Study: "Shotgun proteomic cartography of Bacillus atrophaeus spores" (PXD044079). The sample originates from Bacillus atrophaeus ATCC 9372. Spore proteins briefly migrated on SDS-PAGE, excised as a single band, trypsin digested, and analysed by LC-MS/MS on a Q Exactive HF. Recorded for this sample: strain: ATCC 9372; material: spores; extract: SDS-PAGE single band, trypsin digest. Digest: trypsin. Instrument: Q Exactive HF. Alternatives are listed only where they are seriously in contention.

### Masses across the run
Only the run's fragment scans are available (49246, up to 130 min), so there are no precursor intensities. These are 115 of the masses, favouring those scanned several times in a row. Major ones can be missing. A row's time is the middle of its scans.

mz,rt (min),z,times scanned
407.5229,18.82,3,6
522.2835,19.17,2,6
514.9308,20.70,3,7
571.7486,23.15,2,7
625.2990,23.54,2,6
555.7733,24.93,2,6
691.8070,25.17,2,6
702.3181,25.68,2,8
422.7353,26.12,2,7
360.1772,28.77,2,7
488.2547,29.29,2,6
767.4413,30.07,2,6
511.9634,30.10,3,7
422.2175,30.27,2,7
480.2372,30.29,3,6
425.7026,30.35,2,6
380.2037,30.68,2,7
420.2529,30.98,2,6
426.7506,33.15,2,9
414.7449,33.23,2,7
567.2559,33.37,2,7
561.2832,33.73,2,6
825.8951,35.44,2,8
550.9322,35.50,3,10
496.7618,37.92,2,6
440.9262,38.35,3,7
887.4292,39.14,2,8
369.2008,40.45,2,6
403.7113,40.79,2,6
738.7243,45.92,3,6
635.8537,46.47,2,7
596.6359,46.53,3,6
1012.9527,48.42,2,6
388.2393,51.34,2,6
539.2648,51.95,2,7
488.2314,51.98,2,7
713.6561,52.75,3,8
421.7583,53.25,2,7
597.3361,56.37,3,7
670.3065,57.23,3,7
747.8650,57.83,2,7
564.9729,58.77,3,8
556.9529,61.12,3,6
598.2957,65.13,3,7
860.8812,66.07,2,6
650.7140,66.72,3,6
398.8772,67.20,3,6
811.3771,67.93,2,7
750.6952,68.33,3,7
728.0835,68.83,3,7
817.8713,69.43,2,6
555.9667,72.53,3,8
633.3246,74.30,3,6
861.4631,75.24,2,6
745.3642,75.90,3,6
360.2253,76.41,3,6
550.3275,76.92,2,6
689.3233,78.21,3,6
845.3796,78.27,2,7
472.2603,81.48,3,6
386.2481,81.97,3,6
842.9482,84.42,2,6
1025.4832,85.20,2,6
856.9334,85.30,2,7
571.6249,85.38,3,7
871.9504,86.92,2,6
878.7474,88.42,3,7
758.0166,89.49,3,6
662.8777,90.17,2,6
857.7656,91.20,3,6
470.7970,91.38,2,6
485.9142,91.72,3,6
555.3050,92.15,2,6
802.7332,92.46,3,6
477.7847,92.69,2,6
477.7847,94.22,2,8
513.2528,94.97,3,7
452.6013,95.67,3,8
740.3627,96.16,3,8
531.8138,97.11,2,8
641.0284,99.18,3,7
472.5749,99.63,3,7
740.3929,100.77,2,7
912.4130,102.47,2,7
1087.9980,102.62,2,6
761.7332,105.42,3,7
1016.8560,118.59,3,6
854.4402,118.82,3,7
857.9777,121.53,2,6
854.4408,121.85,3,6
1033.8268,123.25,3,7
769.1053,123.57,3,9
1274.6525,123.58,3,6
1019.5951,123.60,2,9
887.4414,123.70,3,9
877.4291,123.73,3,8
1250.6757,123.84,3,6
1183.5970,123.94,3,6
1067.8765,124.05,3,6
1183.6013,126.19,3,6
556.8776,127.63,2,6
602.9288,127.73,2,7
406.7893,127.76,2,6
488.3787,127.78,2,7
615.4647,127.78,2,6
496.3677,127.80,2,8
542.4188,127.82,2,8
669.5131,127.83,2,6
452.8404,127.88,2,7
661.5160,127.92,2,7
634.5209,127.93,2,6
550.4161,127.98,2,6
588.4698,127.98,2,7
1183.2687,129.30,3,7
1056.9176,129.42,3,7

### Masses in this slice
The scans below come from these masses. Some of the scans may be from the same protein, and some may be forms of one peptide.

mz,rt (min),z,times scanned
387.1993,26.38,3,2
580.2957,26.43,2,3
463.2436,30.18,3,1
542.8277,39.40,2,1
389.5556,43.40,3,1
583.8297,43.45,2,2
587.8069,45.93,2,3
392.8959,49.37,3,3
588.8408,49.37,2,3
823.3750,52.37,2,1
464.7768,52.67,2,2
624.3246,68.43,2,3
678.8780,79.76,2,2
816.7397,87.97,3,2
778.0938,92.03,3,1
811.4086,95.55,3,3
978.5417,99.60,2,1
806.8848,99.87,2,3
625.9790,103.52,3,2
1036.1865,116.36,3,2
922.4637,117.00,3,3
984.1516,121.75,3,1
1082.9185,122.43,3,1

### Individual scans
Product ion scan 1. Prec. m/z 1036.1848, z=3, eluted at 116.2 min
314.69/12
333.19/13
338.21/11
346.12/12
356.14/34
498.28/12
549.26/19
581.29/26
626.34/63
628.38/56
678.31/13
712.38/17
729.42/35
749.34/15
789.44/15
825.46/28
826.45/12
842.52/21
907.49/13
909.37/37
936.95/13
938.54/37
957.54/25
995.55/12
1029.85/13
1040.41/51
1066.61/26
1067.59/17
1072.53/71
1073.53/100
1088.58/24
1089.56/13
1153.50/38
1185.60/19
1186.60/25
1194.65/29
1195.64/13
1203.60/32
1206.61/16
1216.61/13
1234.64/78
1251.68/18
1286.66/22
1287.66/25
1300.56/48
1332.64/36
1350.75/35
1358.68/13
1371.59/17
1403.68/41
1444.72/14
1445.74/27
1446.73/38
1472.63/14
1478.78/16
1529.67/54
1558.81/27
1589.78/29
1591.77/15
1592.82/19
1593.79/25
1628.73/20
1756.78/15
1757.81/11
Shortlist:
- RGVQAAEILGAQGVQVGTAFLMC(cam)AESEASR, probability 99%
From: Probable nitronate monooxygenase (BATR1942_13470, A0ABN3ZDC5)
Peak assignments: [(333.19, "y3"), (346.12, "internal ESE"), (498.28, "b10^2"), (549.26, "y5"), (626.34, "b13^2"), (678.31, "y6"), (712.38, "b7"), (749.34, "y7"), (789.44, "b16^2"), (825.46, "b8"), (909.37, "y8"), (938.54, "b9"), (995.55, "b10"), (1040.41, "y9"), (1066.61, "b11"), (1153.50, "y10"), (1194.65, "b12"), (1206.61, "b24-NH3^2"), (1234.64, "b13-NH3"), (1251.68, "b13"), (1300.56, "y11"), (1350.75, "b14"), (1371.59, "y12"), (1472.63, "y13"), (1478.78, "b15"), (1529.67, "y14"), (1628.73, "y15"), (1756.78, "y16")]

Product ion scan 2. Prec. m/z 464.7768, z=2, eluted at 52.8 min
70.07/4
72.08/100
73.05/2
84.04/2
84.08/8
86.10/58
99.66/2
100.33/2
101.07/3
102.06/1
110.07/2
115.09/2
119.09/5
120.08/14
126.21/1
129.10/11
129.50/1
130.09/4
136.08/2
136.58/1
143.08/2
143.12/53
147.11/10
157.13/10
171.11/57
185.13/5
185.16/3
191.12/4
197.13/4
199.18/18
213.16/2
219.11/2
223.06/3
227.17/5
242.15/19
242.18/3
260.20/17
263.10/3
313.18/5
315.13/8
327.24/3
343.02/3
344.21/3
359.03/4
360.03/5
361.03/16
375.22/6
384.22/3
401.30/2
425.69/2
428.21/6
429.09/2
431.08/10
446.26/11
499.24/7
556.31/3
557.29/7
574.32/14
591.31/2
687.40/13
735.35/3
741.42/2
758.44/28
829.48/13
Shortlist:
- VAALQADLK, probability 99%
From: Alanine--tRNA ligase (alaS, A0ABN3ZBS1)
Peak assignments: [(72.08, "immonium V"), (84.04, "immonium Q-NH3"), (84.08, "immonium K-NH3"), (86.10, "immonium L/I"), (101.07, "immonium Q"), (115.09, "internal AA-CO"), (129.10, "y1-H2O"), (130.09, "y1-NH3"), (143.08, "internal AA"), (143.12, "a2"), (147.11, "y1"), (157.13, "internal AL-CO"), (171.11, "b2"), (185.13, "internal AL"), (242.15, "b3"), (260.20, "y2"), (313.18, "internal ALQ"), (315.13, "internal QAD"), (344.21, "y6^2"), (375.22, "y3"), (384.22, "internal AALQ"), (428.21, "internal LQAD"), (446.26, "y4"), (556.31, "y5-H2O"), (557.29, "y5-NH3"), (574.32, "y5"), (687.40, "y6"), (741.42, "y7-NH3"), (758.44, "y7"), (829.48, "y8")]

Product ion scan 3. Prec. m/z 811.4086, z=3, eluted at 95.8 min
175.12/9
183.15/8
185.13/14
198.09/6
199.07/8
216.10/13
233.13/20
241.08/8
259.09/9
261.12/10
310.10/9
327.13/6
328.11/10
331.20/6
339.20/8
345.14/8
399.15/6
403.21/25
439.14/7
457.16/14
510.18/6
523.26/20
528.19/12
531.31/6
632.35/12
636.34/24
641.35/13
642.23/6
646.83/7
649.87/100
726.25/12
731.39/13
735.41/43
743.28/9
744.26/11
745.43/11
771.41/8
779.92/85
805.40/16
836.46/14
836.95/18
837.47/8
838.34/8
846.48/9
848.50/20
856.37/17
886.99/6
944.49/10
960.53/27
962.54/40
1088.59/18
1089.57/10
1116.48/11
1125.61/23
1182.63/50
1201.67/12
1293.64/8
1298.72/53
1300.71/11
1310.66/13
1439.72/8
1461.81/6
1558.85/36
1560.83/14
Shortlist:
- QSEEADTLPYPLQNTLTKPMR, probability 99%
From: Probable nitronate monooxygenase (BATR1942_13470, A0ABN3ZDC5)
Peak assignments: [(175.12, "y1"), (198.09, "b2-H2O"), (199.07, "b2-NH3"), (216.10, "b2"), (233.13, "internal PY-CO"), (241.08, "internal EE-H2O"), (259.09, "internal EE"), (261.12, "internal PY"), (327.13, "b3-H2O"), (328.11, "b3-NH3"), (339.20, "internal PLQ"), (345.14, "b3"), (403.21, "y3"), (457.16, "b4-NH3"), (528.19, "b5-NH3"), (531.31, "y4"), (632.35, "y5"), (641.35, "y11-NH3^2"), (642.23, "b6-H2O"), (649.87, "y11^2"), (731.39, "y12^2"), (743.28, "b7-H2O"), (744.26, "b7-NH3"), (745.43, "y6"), (771.41, "y13-NH3^2"), (779.92, "y13^2"), (805.40, "p-H2O^3"), (836.46, "y14^2"), (846.48, "y7"), (856.37, "b8-H2O"), (886.99, "y15^2"), (944.49, "y16^2"), (960.53, "y8"), (1088.59, "y9"), (1116.48, "b10-H2O"), (1201.67, "y10"), (1298.72, "y11"), (1558.85, "y13")]

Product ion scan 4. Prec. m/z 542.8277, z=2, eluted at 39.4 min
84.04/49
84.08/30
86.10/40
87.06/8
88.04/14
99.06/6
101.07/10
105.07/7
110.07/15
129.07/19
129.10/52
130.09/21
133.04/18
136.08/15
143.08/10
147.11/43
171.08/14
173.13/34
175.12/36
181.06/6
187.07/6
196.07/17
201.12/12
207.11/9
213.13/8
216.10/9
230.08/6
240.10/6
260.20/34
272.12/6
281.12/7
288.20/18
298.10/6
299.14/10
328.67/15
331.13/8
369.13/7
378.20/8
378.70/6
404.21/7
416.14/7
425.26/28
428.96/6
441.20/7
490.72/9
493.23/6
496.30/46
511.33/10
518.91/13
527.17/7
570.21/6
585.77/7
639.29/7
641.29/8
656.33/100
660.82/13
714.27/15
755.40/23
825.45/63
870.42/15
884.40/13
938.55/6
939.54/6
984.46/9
Shortlist:
- RVAALQADLK, probability 90%
From: Alanine--tRNA ligase (alaS, A0ABN3ZBS1)
Peak assignments: [(84.04, "immonium Q-NH3"), (84.08, "immonium K-NH3"), (86.10, "immonium L/I"), (88.04, "immonium D"), (101.07, "immonium Q"), (129.10, "y1-H2O"), (130.09, "y1-NH3"), (147.11, "y1"), (260.20, "y2"), (511.33, "b5"), (825.45, "b8"), (938.55, "b9"), (939.54, "b9 iso1")]

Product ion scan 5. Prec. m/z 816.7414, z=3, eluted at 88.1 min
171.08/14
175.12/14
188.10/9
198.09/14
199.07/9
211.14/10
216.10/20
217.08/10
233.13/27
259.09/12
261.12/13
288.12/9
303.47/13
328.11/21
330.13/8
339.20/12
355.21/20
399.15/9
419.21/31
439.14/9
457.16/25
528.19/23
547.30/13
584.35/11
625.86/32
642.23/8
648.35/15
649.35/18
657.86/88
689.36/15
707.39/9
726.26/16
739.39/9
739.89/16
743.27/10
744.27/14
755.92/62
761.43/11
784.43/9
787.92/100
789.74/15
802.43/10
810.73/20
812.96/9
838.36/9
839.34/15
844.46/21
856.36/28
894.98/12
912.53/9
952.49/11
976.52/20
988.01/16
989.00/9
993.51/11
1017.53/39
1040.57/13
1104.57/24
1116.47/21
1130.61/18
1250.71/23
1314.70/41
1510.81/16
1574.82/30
Relative to scan 3, the neutral mass is about 16.00 Da heavier. The peaks in common include that scan's b2 and y1. Shifted by that mass: that scan's y3 to 419.21, y4 to 547.30, y5 to 648.35, y6 to 761.43, y8 to 976.52.
Shortlist:
- QSEEADTLPYPLQNTLTKPM(ox)R, probability 99%
From: Probable nitronate monooxygenase (BATR1942_13470, A0ABN3ZDC5)
Peak assignments: [(175.12, "y1"), (188.10, "a2"), (198.09, "b2-H2O"), (199.07, "b2-NH3"), (211.14, "internal LP"), (216.10, "b2"), (217.08, "internal SE"), (233.13, "internal PY-CO"), (259.09, "internal EE"), (261.12, "internal PY"), (288.12, "internal ADT"), (328.11, "b3-NH3"), (330.13, "internal EEA"), (355.21, "y3-CH4SO"), (419.21, "y3"), (457.16, "b4-NH3"), (528.19, "b5-NH3"), (547.30, "y4"), (584.35, "y5-CH4SO"), (625.86, "y11-CH4SO^2"), (642.23, "b6-H2O"), (648.35, "y5"), (649.35, "y11-NH3^2"), (657.86, "y11^2"), (707.39, "y12-CH4SO^2"), (739.39, "y12^2"), (743.27, "b7-H2O"), (744.27, "b7-NH3"), (755.92, "y13-CH4SO^2"), (761.43, "y6"), (787.92, "y13^2"), (810.73, "p-H2O^3"), (844.46, "y14^2"), (856.36, "b8-H2O"), (894.98, "y15^2"), (952.49, "y16^2"), (976.52, "y8"), (988.01, "y17^2"), (1040.57, "y9-CH4SO"), (1104.57, "y9"), (1116.47, "b10-H2O"), (1250.71, "y11-CH4SO"), (1314.70, "y11"), (1574.82, "y13")]

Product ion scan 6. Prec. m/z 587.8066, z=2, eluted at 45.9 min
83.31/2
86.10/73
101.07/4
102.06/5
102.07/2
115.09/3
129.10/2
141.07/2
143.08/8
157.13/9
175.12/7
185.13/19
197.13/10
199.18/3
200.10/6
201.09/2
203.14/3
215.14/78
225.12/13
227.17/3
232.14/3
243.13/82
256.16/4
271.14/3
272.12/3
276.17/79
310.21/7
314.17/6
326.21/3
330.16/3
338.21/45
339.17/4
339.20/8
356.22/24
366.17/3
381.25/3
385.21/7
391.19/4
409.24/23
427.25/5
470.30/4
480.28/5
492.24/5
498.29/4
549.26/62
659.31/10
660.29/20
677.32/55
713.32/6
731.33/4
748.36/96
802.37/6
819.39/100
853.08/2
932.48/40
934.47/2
Shortlist:
- ELLAAQGTDTR, probability 99%
From: Probable nitronate monooxygenase (BATR1942_13470, A0ABN3ZDC5)
Peak assignments: [(86.10, "immonium L/I"), (101.07, "immonium Q"), (102.06, "a1"), (115.09, "internal AA-CO"), (143.08, "internal AA"), (157.13, "internal LA-CO"), (175.12, "y1"), (185.13, "internal LA"), (199.18, "internal LL-CO"), (200.10, "internal AQ"), (215.14, "a2"), (225.12, "b2-H2O"), (227.17, "internal LL"), (243.13, "b2"), (256.16, "internal LAA"), (271.14, "internal AAQ"), (276.17, "y2"), (330.16, "y6-H2O^2"), (338.21, "b3-H2O"), (339.17, "y6^2"), (356.22, "b3"), (366.17, "y7-NH3^2"), (391.19, "y3"), (409.24, "b4-H2O"), (427.25, "b4"), (470.30, "a5"), (480.28, "b5-H2O"), (492.24, "y4"), (498.29, "b5"), (549.26, "y5"), (659.31, "y6-H2O"), (660.29, "y6-NH3"), (677.32, "y6"), (731.33, "y7-NH3"), (748.36, "y7"), (802.37, "y8-NH3"), (819.39, "y8"), (932.48, "y9")]

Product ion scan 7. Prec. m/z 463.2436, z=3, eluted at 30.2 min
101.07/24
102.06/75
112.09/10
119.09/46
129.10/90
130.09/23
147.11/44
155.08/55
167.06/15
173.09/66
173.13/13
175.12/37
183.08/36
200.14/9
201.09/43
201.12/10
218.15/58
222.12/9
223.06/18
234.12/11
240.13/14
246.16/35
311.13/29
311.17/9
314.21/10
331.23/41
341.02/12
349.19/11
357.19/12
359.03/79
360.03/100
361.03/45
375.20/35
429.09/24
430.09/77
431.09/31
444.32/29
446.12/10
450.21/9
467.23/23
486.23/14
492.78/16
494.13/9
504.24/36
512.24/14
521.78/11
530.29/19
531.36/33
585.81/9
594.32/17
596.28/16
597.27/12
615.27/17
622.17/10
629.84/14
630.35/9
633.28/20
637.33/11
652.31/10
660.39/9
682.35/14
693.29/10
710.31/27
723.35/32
Shortlist:
- EAQRENESLLAK, probability 99%
From: Alanine--tRNA ligase (alaS, A0ABN3ZBS1)
Peak assignments: [(101.07, "immonium Q"), (102.06, "a1"), (112.09, "immonium R-NH3"), (129.10, "y1-H2O"), (130.09, "y1-NH3"), (147.11, "y1"), (173.09, "a2"), (183.08, "b2-H2O"), (200.14, "y2-H2O"), (201.09, "b2"), (201.12, "y2-NH3"), (218.15, "y2"), (234.12, "b4-H2O^2"), (311.13, "b3-H2O"), (314.21, "y3-NH3"), (331.23, "y3"), (444.32, "y4"), (467.23, "b4-H2O"), (521.78, "y9-NH3^2"), (530.29, "y9^2"), (585.81, "y10-NH3^2"), (594.32, "y10^2"), (596.28, "b5-H2O"), (629.84, "y11^2"), (660.39, "y6"), (710.31, "b6-H2O")]

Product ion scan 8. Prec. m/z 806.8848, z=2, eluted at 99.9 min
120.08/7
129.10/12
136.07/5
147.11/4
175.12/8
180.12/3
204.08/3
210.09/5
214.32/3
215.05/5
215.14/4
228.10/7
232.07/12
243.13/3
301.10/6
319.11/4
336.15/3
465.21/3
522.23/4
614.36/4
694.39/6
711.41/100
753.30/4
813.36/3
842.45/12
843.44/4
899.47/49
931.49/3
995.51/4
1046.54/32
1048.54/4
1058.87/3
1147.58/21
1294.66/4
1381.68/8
Shortlist:
- AC(cam)SFTFGMPPAATVR, probability 99%
From: Probable nitronate monooxygenase (BATR1942_13470, A0ABN3ZDC5)
Peak assignments: [(120.08, "immonium F"), (175.12, "y1"), (204.08, "a2"), (232.07, "b2"), (301.10, "b3-H2O"), (319.11, "b3"), (336.15, "internal SFT"), (614.36, "y6"), (694.39, "y7-NH3"), (711.41, "y7"), (753.30, "b7-H2O"), (842.45, "y8"), (899.47, "y9"), (1046.54, "y10"), (1147.58, "y11"), (1294.66, "y12"), (1381.68, "y13")]

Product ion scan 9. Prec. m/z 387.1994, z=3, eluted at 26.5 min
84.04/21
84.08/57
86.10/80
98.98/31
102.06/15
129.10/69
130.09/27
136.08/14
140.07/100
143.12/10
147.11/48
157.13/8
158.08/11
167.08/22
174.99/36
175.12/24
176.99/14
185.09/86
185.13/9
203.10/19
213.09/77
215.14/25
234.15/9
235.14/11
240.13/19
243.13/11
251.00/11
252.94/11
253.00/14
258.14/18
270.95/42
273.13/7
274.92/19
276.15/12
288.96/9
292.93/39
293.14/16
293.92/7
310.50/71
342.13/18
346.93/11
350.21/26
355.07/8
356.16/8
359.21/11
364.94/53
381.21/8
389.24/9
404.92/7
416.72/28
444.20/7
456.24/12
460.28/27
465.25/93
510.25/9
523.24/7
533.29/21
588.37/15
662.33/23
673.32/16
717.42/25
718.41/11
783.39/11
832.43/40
Shortlist:
- ETPDEKALEK, probability 99%
From: Probable nitronate monooxygenase (BATR1942_13470, A0ABN3ZDC5)
Peak assignments: [(84.04, "immonium E-H2O"), (84.08, "immonium K-NH3"), (86.10, "immonium L/I"), (102.06, "a1"), (129.10, "y1-H2O"), (130.09, "y1-NH3"), (147.11, "y1"), (203.10, "a2"), (213.09, "b2-H2O"), (258.14, "y2-H2O"), (276.15, "y2"), (310.50, "y8^3"), (342.13, "internal PDE"), (350.21, "y6-H2O^2"), (359.21, "y6^2"), (389.24, "y3"), (416.72, "y7^2"), (456.24, "y8-H2O^2"), (460.28, "y4"), (465.25, "y8^2"), (588.37, "y5"), (717.42, "y6"), (832.43, "y7")]

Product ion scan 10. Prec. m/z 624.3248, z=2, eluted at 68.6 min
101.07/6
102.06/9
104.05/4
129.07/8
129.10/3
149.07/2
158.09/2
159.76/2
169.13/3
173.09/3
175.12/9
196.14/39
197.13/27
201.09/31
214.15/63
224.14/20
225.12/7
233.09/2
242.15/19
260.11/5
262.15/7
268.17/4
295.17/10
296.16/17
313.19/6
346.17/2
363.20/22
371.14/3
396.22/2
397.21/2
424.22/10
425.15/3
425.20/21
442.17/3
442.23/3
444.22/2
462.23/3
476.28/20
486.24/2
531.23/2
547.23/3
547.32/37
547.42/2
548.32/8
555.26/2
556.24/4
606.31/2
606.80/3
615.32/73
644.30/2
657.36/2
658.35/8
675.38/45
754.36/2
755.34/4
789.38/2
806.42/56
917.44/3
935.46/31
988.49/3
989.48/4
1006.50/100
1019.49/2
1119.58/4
Shortlist:
- QIAEMQALTSR, probability 99%
From: Probable nitronate monooxygenase (BATR1942_13470, A0ABN3ZDC5)
Peak assignments: [(101.07, "a1"), (102.06, "immonium E"), (104.05, "immonium M"), (158.09, "y1-NH3"), (173.09, "internal AE-CO"), (175.12, "y1"), (201.09, "internal AE"), (214.15, "a2"), (224.14, "b2-H2O"), (225.12, "b2-NH3"), (242.15, "b2"), (260.11, "internal MQ"), (262.15, "y2"), (295.17, "b3-H2O"), (296.16, "b3-NH3"), (313.19, "b3"), (346.17, "y3-NH3"), (363.20, "y3"), (424.22, "b4-H2O"), (425.20, "b4-NH3"), (442.23, "b4"), (444.22, "internal MQAL"), (476.28, "y4"), (547.32, "y5"), (555.26, "b5-H2O"), (556.24, "b5-NH3"), (615.32, "p-H2O^2"), (657.36, "y6-H2O"), (658.35, "y6-NH3"), (675.38, "y6"), (754.36, "b7-H2O"), (755.34, "b7-NH3"), (806.42, "y7"), (935.46, "y8"), (988.49, "y9-H2O"), (989.48, "y9-NH3"), (1006.50, "y9"), (1119.58, "y10")]

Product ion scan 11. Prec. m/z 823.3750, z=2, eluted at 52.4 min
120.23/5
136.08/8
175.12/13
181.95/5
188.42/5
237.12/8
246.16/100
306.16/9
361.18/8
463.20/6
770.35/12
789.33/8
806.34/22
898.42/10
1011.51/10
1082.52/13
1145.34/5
Shortlist:
- GMDM(ox)IALQGSEAGGHR, probability 45%
- GM(ox)DMIALQGSEAGGHR, probability 40%
Localization is not certain.
From: Probable nitronate monooxygenase (BATR1942_13470, A0ABN3ZDC5)
Peak assignments, assuming the first: [(175.12, "y1"), (770.35, "y8"), (898.42, "y9"), (1011.51, "y10"), (1082.52, "y11")]

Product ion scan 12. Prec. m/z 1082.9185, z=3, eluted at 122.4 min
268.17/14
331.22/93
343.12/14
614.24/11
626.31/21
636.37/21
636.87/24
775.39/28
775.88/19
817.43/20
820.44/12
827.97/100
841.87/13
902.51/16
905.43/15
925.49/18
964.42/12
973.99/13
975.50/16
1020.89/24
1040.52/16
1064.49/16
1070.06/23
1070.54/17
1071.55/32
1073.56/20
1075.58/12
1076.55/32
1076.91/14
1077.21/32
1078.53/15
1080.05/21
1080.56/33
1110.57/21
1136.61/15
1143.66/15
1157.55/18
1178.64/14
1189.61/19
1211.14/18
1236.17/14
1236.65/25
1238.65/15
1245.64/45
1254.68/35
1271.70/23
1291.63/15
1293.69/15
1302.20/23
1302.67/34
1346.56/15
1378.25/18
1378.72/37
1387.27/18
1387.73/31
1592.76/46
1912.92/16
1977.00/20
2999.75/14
Shortlist:
- GESSLGLIAFIPQAADAVNVPVIAAGGIFDRR plus a sodium ion in place of a proton (+21.982 Da), site not determined, probability 40%
From: Probable nitronate monooxygenase (BATR1942_13470, A0ABN3ZDC5), if the peptide is right
Peak assignments: [(331.22, "y2"), (343.12, "b4-H2O"), (626.31, "b7-H2O"), (636.37, "y12^2"), (636.87, "y12^2 iso1"), (820.44, "y7"), (827.97, "y16^2"), (975.50, "b10"), (1020.89, "y30^3"), (1071.55, "y21-NH3^2"), (1075.58, "y10"), (1076.91, "p-H2O^3"), (1077.21, "p-NH3^3"), (1080.05, "y21^2"), (1080.56, "y21^2 iso1"), (1136.61, "y22^2"), (1236.65, "y24-H2O^2"), (1245.64, "y24^2"), (1254.68, "y12-NH3"), (1271.70, "y12"), (1293.69, "y25-NH3^2"), (1302.20, "y25^2"), (1378.25, "y27-H2O^2"), (1378.72, "y27-NH3^2"), (1387.27, "y27^2"), (1592.76, "b16")]

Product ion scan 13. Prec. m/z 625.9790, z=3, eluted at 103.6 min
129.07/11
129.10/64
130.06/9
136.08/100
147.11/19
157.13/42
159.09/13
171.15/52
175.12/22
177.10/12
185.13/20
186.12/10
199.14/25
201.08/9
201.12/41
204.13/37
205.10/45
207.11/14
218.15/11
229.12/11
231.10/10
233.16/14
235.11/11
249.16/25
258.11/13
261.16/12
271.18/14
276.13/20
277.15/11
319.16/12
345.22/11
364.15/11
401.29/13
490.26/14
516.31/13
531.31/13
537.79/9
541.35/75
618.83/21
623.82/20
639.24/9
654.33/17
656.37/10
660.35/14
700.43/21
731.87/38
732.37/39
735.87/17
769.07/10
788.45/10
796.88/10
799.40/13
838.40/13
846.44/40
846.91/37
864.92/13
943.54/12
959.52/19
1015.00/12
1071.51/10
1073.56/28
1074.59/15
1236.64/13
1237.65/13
Shortlist: unknown

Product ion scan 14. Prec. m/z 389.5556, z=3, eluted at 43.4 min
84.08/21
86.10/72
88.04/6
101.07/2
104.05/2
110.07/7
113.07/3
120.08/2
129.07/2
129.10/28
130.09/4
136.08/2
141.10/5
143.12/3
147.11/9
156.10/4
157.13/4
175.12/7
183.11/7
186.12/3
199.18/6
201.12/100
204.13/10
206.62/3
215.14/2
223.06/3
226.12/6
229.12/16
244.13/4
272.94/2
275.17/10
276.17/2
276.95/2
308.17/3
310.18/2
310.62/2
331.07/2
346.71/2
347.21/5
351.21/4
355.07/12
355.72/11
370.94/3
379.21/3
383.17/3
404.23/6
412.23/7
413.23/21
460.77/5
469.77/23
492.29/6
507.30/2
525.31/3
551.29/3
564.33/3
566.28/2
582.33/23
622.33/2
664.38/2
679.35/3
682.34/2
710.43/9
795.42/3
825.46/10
Shortlist:
- DLIDKGLHAGK, probability 99%
From: Alanine--tRNA ligase (alaS, A0ABN3ZBS1)
Peak assignments: [(84.08, "immonium K-NH3"), (86.10, "immonium L/I"), (88.04, "a1"), (101.07, "internal AG-CO"), (110.07, "immonium H"), (129.07, "internal AG"), (129.10, "y1-H2O"), (130.09, "y1-NH3"), (147.11, "y1"), (186.12, "y2-H2O"), (201.12, "a2"), (204.13, "y2"), (206.62, "y4^2"), (229.12, "b2"), (244.13, "internal DK"), (275.17, "y3"), (308.17, "internal GLH"), (347.21, "y7-NH3^2"), (351.21, "y10^3"), (355.72, "y7^2"), (379.21, "internal GLHA"), (404.23, "y8-H2O^2"), (412.23, "y4"), (413.23, "y8^2"), (460.77, "y9-H2O^2"), (469.77, "y9^2"), (525.31, "y5"), (582.33, "y6"), (710.43, "y7"), (825.46, "y8")]

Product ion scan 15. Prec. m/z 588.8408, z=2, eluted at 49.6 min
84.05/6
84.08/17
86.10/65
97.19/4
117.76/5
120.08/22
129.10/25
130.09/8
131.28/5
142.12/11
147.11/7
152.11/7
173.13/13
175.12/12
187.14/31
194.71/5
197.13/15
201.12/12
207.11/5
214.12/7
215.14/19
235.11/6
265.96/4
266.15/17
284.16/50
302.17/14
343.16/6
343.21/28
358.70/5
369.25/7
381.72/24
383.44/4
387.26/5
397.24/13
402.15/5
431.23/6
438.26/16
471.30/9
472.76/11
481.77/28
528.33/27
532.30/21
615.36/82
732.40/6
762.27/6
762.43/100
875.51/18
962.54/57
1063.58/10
Shortlist:
- LTSLFSGKPAR, probability 99%
From: Probable nitronate monooxygenase (BATR1942_13470, A0ABN3ZDC5)
Peak assignments: [(84.08, "immonium K-NH3"), (86.10, "immonium L/I"), (120.08, "immonium F"), (173.13, "internal SL-CO"), (175.12, "y1"), (187.14, "a2"), (197.13, "b2-H2O"), (201.12, "internal SL"), (207.11, "internal FS-CO"), (215.14, "b2"), (235.11, "internal FS"), (284.16, "b3-H2O"), (302.17, "b3"), (343.21, "y3"), (381.72, "y7^2"), (397.24, "b4-H2O"), (438.26, "y8^2"), (471.30, "y4"), (472.76, "y9-H2O^2"), (481.77, "y9^2"), (528.33, "y5"), (532.30, "y10^2"), (615.36, "y6"), (762.43, "y7"), (875.51, "y8"), (962.54, "y9")]

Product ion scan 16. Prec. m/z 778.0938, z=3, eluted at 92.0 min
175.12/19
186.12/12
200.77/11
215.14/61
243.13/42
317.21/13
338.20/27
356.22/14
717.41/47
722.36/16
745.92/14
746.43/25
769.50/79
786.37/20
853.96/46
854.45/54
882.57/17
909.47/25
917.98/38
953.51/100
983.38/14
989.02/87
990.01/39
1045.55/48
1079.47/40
Against scan 6, this peptide measures about 1157.66 Da heavier. Shared peaks include that scan's b2, b3 and y1. Shifted by that mass, divided by the ion's charge: scan 6's y6^2 to 917.98 (y17^2 here).
Shortlist:
- ELLAAQGTDTRLTSLFSGKPAR, probability 90%
From: Probable nitronate monooxygenase (BATR1942_13470, A0ABN3ZDC5)
Peak assignments: [(175.12, "y1"), (186.12, "internal GK"), (215.14, "a2"), (243.13, "b2"), (338.20, "b3-H2O"), (356.22, "b3"), (717.41, "y13^2"), (853.96, "y16^2"), (854.45, "y16^2 iso1"), (909.47, "y17-NH3^2"), (917.98, "y17^2"), (953.51, "y18^2"), (989.02, "y19^2"), (1045.55, "y20^2")]

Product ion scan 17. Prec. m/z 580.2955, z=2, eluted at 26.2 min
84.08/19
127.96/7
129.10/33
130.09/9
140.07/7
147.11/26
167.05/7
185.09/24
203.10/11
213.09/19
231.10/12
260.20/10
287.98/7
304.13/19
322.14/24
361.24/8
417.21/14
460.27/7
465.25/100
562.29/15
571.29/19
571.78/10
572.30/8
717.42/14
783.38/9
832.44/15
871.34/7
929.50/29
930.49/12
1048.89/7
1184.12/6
The same neutral mass as scan 9, in a different charge state and at about the same time. Recurring here: scan 9's y1, y4, y6, y7 and y8^2.
Shortlist:
- ETPDEKALEK, probability 98%
From: Probable nitronate monooxygenase (BATR1942_13470, A0ABN3ZDC5)
Peak assignments: [(84.08, "immonium K-NH3"), (129.10, "y1-H2O"), (130.09, "y1-NH3"), (147.11, "y1"), (203.10, "a2"), (213.09, "b2-H2O"), (231.10, "b2"), (460.27, "y4"), (465.25, "y8^2"), (571.29, "p-H2O^2"), (571.78, "p-NH3^2"), (717.42, "y6"), (832.44, "y7"), (929.50, "y8")]

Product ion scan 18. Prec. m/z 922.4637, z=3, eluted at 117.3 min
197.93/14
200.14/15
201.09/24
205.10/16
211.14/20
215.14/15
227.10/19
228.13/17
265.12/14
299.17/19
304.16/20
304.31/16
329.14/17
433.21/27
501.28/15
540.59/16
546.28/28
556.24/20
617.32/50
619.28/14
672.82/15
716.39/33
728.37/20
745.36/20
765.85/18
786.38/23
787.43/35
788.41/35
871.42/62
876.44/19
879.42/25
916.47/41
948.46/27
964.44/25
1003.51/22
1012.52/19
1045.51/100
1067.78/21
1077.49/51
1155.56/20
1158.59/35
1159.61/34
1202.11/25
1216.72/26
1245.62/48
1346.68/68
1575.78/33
Shortlist:
- ELKDNGC(cam)FLIGTATSIEEAVALEER, probability 99%
From: Probable nitronate monooxygenase (BATR1942_13470, A0ABN3ZDC5)
Peak assignments: [(201.09, "internal EA"), (215.14, "a2"), (304.16, "y2"), (433.21, "y3"), (546.28, "y4"), (617.32, "y5"), (716.39, "y6"), (787.43, "y7"), (916.47, "y8"), (964.44, "b8"), (1045.51, "y9"), (1077.49, "b9"), (1158.59, "y10"), (1245.62, "y11"), (1346.68, "y12"), (1575.78, "y15")]

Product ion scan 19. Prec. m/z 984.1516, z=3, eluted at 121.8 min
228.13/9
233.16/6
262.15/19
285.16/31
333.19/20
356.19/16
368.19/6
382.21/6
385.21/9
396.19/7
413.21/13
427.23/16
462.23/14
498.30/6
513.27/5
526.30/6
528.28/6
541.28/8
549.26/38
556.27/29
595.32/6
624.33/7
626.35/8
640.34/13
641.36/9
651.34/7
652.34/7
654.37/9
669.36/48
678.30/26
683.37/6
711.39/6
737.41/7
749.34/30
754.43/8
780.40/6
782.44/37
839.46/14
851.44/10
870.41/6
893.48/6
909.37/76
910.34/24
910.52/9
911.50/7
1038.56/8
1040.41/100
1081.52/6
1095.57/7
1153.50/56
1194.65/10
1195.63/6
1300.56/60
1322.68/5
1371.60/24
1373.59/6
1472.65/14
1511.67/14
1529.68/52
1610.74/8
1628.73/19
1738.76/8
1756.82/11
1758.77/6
Against scan 1, the neutral mass is about 156.10 Da lighter. Recurring here: scan 1's y8, y9, y10, y11, y12, y13, y14 and y15. Shifted by that mass: that scan's b7 to 556.27 (b6 here), b8 to 669.36 (b7 here), b9 to 782.44 (b8 here), b10 to 839.46 (b9 here), b12 to 1038.56 (b11 here).
Shortlist:
- GVQAAEILGAQGVQVGTAFLMC(cam)AESEASR, probability 99%
From: Probable nitronate monooxygenase (BATR1942_13470, A0ABN3ZDC5)
Peak assignments: [(228.13, "internal VQ"), (262.15, "y2"), (285.16, "b3"), (333.19, "y3"), (356.19, "b4"), (413.21, "internal QGVQ"), (427.23, "b5"), (462.23, "y4"), (528.28, "a6"), (549.26, "y5"), (556.27, "b6"), (641.36, "a7"), (651.34, "b7-H2O"), (669.36, "b7"), (678.30, "y6"), (749.34, "y7"), (782.44, "b8"), (839.46, "b9"), (909.37, "y8"), (1038.56, "b11"), (1040.41, "y9"), (1095.57, "b12"), (1153.50, "y10"), (1194.65, "b13"), (1300.56, "y11"), (1371.60, "y12"), (1472.65, "y13"), (1511.67, "y14-H2O"), (1529.68, "y14"), (1610.74, "y15-H2O"), (1628.73, "y15")]

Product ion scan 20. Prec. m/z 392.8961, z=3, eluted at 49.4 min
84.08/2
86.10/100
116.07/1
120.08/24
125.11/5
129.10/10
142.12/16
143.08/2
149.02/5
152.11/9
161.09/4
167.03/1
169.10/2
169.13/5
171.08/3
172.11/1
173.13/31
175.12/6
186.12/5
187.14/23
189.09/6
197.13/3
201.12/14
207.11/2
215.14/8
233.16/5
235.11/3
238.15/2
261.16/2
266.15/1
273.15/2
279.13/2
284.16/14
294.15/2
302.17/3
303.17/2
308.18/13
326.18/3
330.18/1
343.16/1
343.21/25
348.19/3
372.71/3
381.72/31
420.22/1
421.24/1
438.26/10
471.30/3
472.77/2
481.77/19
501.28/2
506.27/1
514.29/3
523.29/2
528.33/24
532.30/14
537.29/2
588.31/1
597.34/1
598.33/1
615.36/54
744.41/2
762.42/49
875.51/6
The same neutral mass as scan 15, at another charge and at about the same time. Shared peaks include that scan's y5, y6, y7, y7^2, y8, y8^2, y9^2 and y10^2.
Shortlist:
- LTSLFSGKPAR, probability 99%
From: Probable nitronate monooxygenase (BATR1942_13470, A0ABN3ZDC5)
Peak assignments: [(84.08, "immonium K-NH3"), (86.10, "immonium L/I"), (120.08, "immonium F"), (161.09, "internal TS-CO"), (169.10, "internal PA"), (171.08, "internal TS-H2O"), (172.11, "y3^2"), (173.13, "internal SL-CO"), (175.12, "y1"), (186.12, "internal GK"), (187.14, "a2"), (189.09, "internal TS"), (197.13, "b2-H2O"), (201.12, "internal SL"), (207.11, "internal FS-CO"), (215.14, "b2"), (233.16, "internal LF-CO"), (235.11, "internal FS"), (261.16, "internal LF"), (273.15, "internal SGK"), (284.16, "b3-H2O"), (302.17, "b3"), (308.18, "y6^2"), (326.18, "y3-NH3"), (343.21, "y3"), (348.19, "internal SLF"), (372.71, "y7-H2O^2"), (381.72, "y7^2"), (438.26, "y8^2"), (471.30, "y4"), (472.77, "y9-H2O^2"), (481.77, "y9^2"), (523.29, "y10-H2O^2"), (528.33, "y5"), (532.30, "y10^2"), (597.34, "y6-H2O"), (598.33, "y6-NH3"), (615.36, "y6"), (744.41, "y7-H2O"), (762.42, "y7"), (875.51, "y8")]

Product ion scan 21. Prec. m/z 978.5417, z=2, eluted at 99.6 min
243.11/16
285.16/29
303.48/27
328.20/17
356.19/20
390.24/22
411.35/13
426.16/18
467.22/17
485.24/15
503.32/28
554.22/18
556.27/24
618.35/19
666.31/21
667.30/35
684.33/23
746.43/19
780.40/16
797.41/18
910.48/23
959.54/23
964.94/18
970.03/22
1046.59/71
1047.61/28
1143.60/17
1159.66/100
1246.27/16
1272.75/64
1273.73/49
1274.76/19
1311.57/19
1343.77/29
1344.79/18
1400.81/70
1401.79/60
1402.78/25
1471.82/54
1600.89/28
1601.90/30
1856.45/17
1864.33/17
Shortlist:
- LGNAEAGAILSNVKDISGVK, probability 99%
From: Alanine--tRNA ligase (alaS, A0ABN3ZBS1)
Peak assignments: [(243.11, "internal GNA"), (285.16, "b3"), (328.20, "a4"), (356.19, "b4"), (390.24, "y4"), (467.22, "b5-H2O"), (485.24, "b5"), (503.32, "y5"), (556.27, "b6"), (618.35, "y6"), (667.30, "b8-NH3"), (684.33, "b8"), (746.43, "y7"), (780.40, "b9-NH3"), (797.41, "b9"), (959.54, "y9"), (970.03, "p-NH3^2"), (1046.59, "y10"), (1159.66, "y11"), (1272.75, "y12"), (1343.77, "y13"), (1400.81, "y14"), (1471.82, "y15"), (1600.89, "y16"), (1601.90, "y16 iso1")]

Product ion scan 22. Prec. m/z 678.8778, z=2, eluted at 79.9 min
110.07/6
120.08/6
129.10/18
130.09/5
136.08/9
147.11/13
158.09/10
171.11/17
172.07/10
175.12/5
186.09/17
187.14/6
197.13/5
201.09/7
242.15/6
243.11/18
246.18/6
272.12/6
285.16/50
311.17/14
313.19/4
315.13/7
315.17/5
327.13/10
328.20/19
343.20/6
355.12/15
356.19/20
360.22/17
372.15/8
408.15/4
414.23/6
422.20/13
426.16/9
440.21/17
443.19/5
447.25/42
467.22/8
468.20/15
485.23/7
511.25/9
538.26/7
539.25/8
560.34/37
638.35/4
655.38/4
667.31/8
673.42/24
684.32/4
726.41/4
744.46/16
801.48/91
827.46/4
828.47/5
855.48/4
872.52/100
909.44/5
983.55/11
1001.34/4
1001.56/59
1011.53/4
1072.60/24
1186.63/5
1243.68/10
Against scan 21, the neutral mass is about 599.33 Da lighter. Recurring here: scan 21's b3, b4, b5 and b8. Shifted by that mass: that scan's y9 to 360.22 (y3 here), y10 to 447.25 (y4 here), y11 to 560.34 (y5 here), y12 to 673.42 (y6 here), y14 to 801.48 (y8 here).
Shortlist:
- LGNAEAGAILSNVK, probability 99%
From: Alanine--tRNA ligase (alaS, A0ABN3ZBS1)
Peak assignments: [(129.10, "y1-H2O"), (130.09, "y1-NH3"), (147.11, "y1"), (158.09, "internal NA-CO"), (171.11, "b2"), (172.07, "internal GN"), (186.09, "internal NA"), (201.09, "internal AE"), (242.15, "internal GAI"), (243.11, "internal GNA"), (246.18, "y2"), (272.12, "internal AEA"), (285.16, "b3"), (313.19, "internal AGAI"), (315.13, "internal NAE"), (315.17, "internal LSN"), (328.20, "a4"), (343.20, "y3-NH3"), (356.19, "b4"), (360.22, "y3"), (372.15, "internal GNAE"), (414.23, "internal LSNV"), (447.25, "y4"), (467.22, "b5-H2O"), (468.20, "b5-NH3"), (485.23, "b5"), (538.26, "b6-H2O"), (539.25, "b6-NH3"), (560.34, "y5"), (667.31, "b8-NH3"), (673.42, "y6"), (684.32, "b8"), (744.46, "y7"), (801.48, "y8"), (872.52, "y9"), (983.55, "y10-H2O"), (1001.56, "y10"), (1072.60, "y11"), (1186.63, "y12")]

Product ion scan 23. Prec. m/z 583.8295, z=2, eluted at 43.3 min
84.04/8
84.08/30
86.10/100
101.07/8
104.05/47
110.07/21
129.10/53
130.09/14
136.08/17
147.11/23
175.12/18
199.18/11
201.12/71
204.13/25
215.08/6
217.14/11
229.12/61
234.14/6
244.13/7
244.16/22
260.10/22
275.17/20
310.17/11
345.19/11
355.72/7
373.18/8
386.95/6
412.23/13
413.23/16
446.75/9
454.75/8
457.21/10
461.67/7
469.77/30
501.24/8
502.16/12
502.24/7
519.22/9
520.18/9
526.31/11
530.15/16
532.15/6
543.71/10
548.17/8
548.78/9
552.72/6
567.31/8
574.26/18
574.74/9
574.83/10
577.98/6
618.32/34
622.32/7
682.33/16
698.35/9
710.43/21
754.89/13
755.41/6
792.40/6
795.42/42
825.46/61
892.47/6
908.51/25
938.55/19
Same neutral mass as scan 14, at another charge and at about the same time. The peaks in common include scan 14's y2, y3, y4, y7, y7^2, y8, y8^2 and y9^2.
Shortlist:
- DLIDKGLHAGK, probability 99%
From: Alanine--tRNA ligase (alaS, A0ABN3ZBS1)
Peak assignments: [(84.08, "immonium K-NH3"), (86.10, "immonium L/I"), (110.07, "immonium H"), (129.10, "y1-H2O"), (130.09, "y1-NH3"), (147.11, "y1"), (201.12, "a2"), (204.13, "y2"), (229.12, "b2"), (244.13, "internal DK"), (275.17, "y3"), (355.72, "y7^2"), (412.23, "y4"), (413.23, "y8^2"), (446.75, "b8^2"), (469.77, "y9^2"), (526.31, "y10^2"), (567.31, "b5-H2O"), (574.83, "p-H2O^2"), (710.43, "y7"), (825.46, "y8"), (938.55, "y9")]

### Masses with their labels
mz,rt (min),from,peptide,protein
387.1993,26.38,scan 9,ETPDEKALEK,Probable nitronate monooxygenase (A0ABN3ZDC5)
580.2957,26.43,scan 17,ETPDEKALEK,Probable nitronate monooxygenase (A0ABN3ZDC5)
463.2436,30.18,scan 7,EAQRENESLLAK,alaS
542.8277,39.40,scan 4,RVAALQADLK,alaS
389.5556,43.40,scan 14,DLIDKGLHAGK,alaS
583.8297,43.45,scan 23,DLIDKGLHAGK,alaS
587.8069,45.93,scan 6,ELLAAQGTDTR,Probable nitronate monooxygenase (A0ABN3ZDC5)
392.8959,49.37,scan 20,LTSLFSGKPAR,Probable nitronate monooxygenase (A0ABN3ZDC5)
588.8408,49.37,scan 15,LTSLFSGKPAR,Probable nitronate monooxygenase (A0ABN3ZDC5)
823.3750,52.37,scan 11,GMDM(ox)IALQGSEAGGHR (site uncertain),Probable nitronate monooxygenase (A0ABN3ZDC5)
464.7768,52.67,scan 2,VAALQADLK,alaS
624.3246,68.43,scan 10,QIAEMQALTSR,Probable nitronate monooxygenase (A0ABN3ZDC5)
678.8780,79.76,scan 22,LGNAEAGAILSNVK,alaS
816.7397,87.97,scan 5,QSEEADTLPYPLQNTLTKPM(ox)R,Probable nitronate monooxygenase (A0ABN3ZDC5)
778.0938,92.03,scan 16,ELLAAQGTDTRLTSLFSGKPAR,Probable nitronate monooxygenase (A0ABN3ZDC5)
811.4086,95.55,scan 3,QSEEADTLPYPLQNTLTKPMR,Probable nitronate monooxygenase (A0ABN3ZDC5)
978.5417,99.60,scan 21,LGNAEAGAILSNVKDISGVK,alaS
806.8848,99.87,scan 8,AC(cam)SFTFGMPPAATVR,Probable nitronate monooxygenase (A0ABN3ZDC5)
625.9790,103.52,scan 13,not assigned,-
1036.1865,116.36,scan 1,RGVQAAEILGAQGVQVGTAFLMC(cam)AESEASR,Probable nitronate monooxygenase (A0ABN3ZDC5)
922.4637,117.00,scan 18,ELKDNGC(cam)FLIGTATSIEEAVALEER,Probable nitronate monooxygenase (A0ABN3ZDC5)
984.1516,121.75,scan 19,GVQAAEILGAQGVQVGTAFLMC(cam)AESEASR,Probable nitronate monooxygenase (A0ABN3ZDC5)
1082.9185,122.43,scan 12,"GESSLGLIAFIPQAADAVNVPVIAAGGIFDRR plus a sodium ion in place of a proton (+21.982 Da), site not determined (only a guess)","Probable nitronate monooxygenase (A0ABN3ZDC5), if the peptide is right"

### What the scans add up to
- Scans 1, 3, 5, 6, 8, 9, 10, 11, 15, 16, 17, 18, 19 and 20: 11 peptides of Probable nitronate monooxygenase (BATR1942_13470, A0ABN3ZDC5). These scans cover residues 54-64, 77-86, 124-179, 218-247, 252-273 and 284-304 of its 341 residues. Scan 12 may belong here too.
- Scans 2, 4, 7, 14, 21, 22 and 23: 6 peptides of Alanine--tRNA ligase (alaS, A0ABN3ZBS1). These scans cover residues 733-774 and 823-833 of its 878 residues.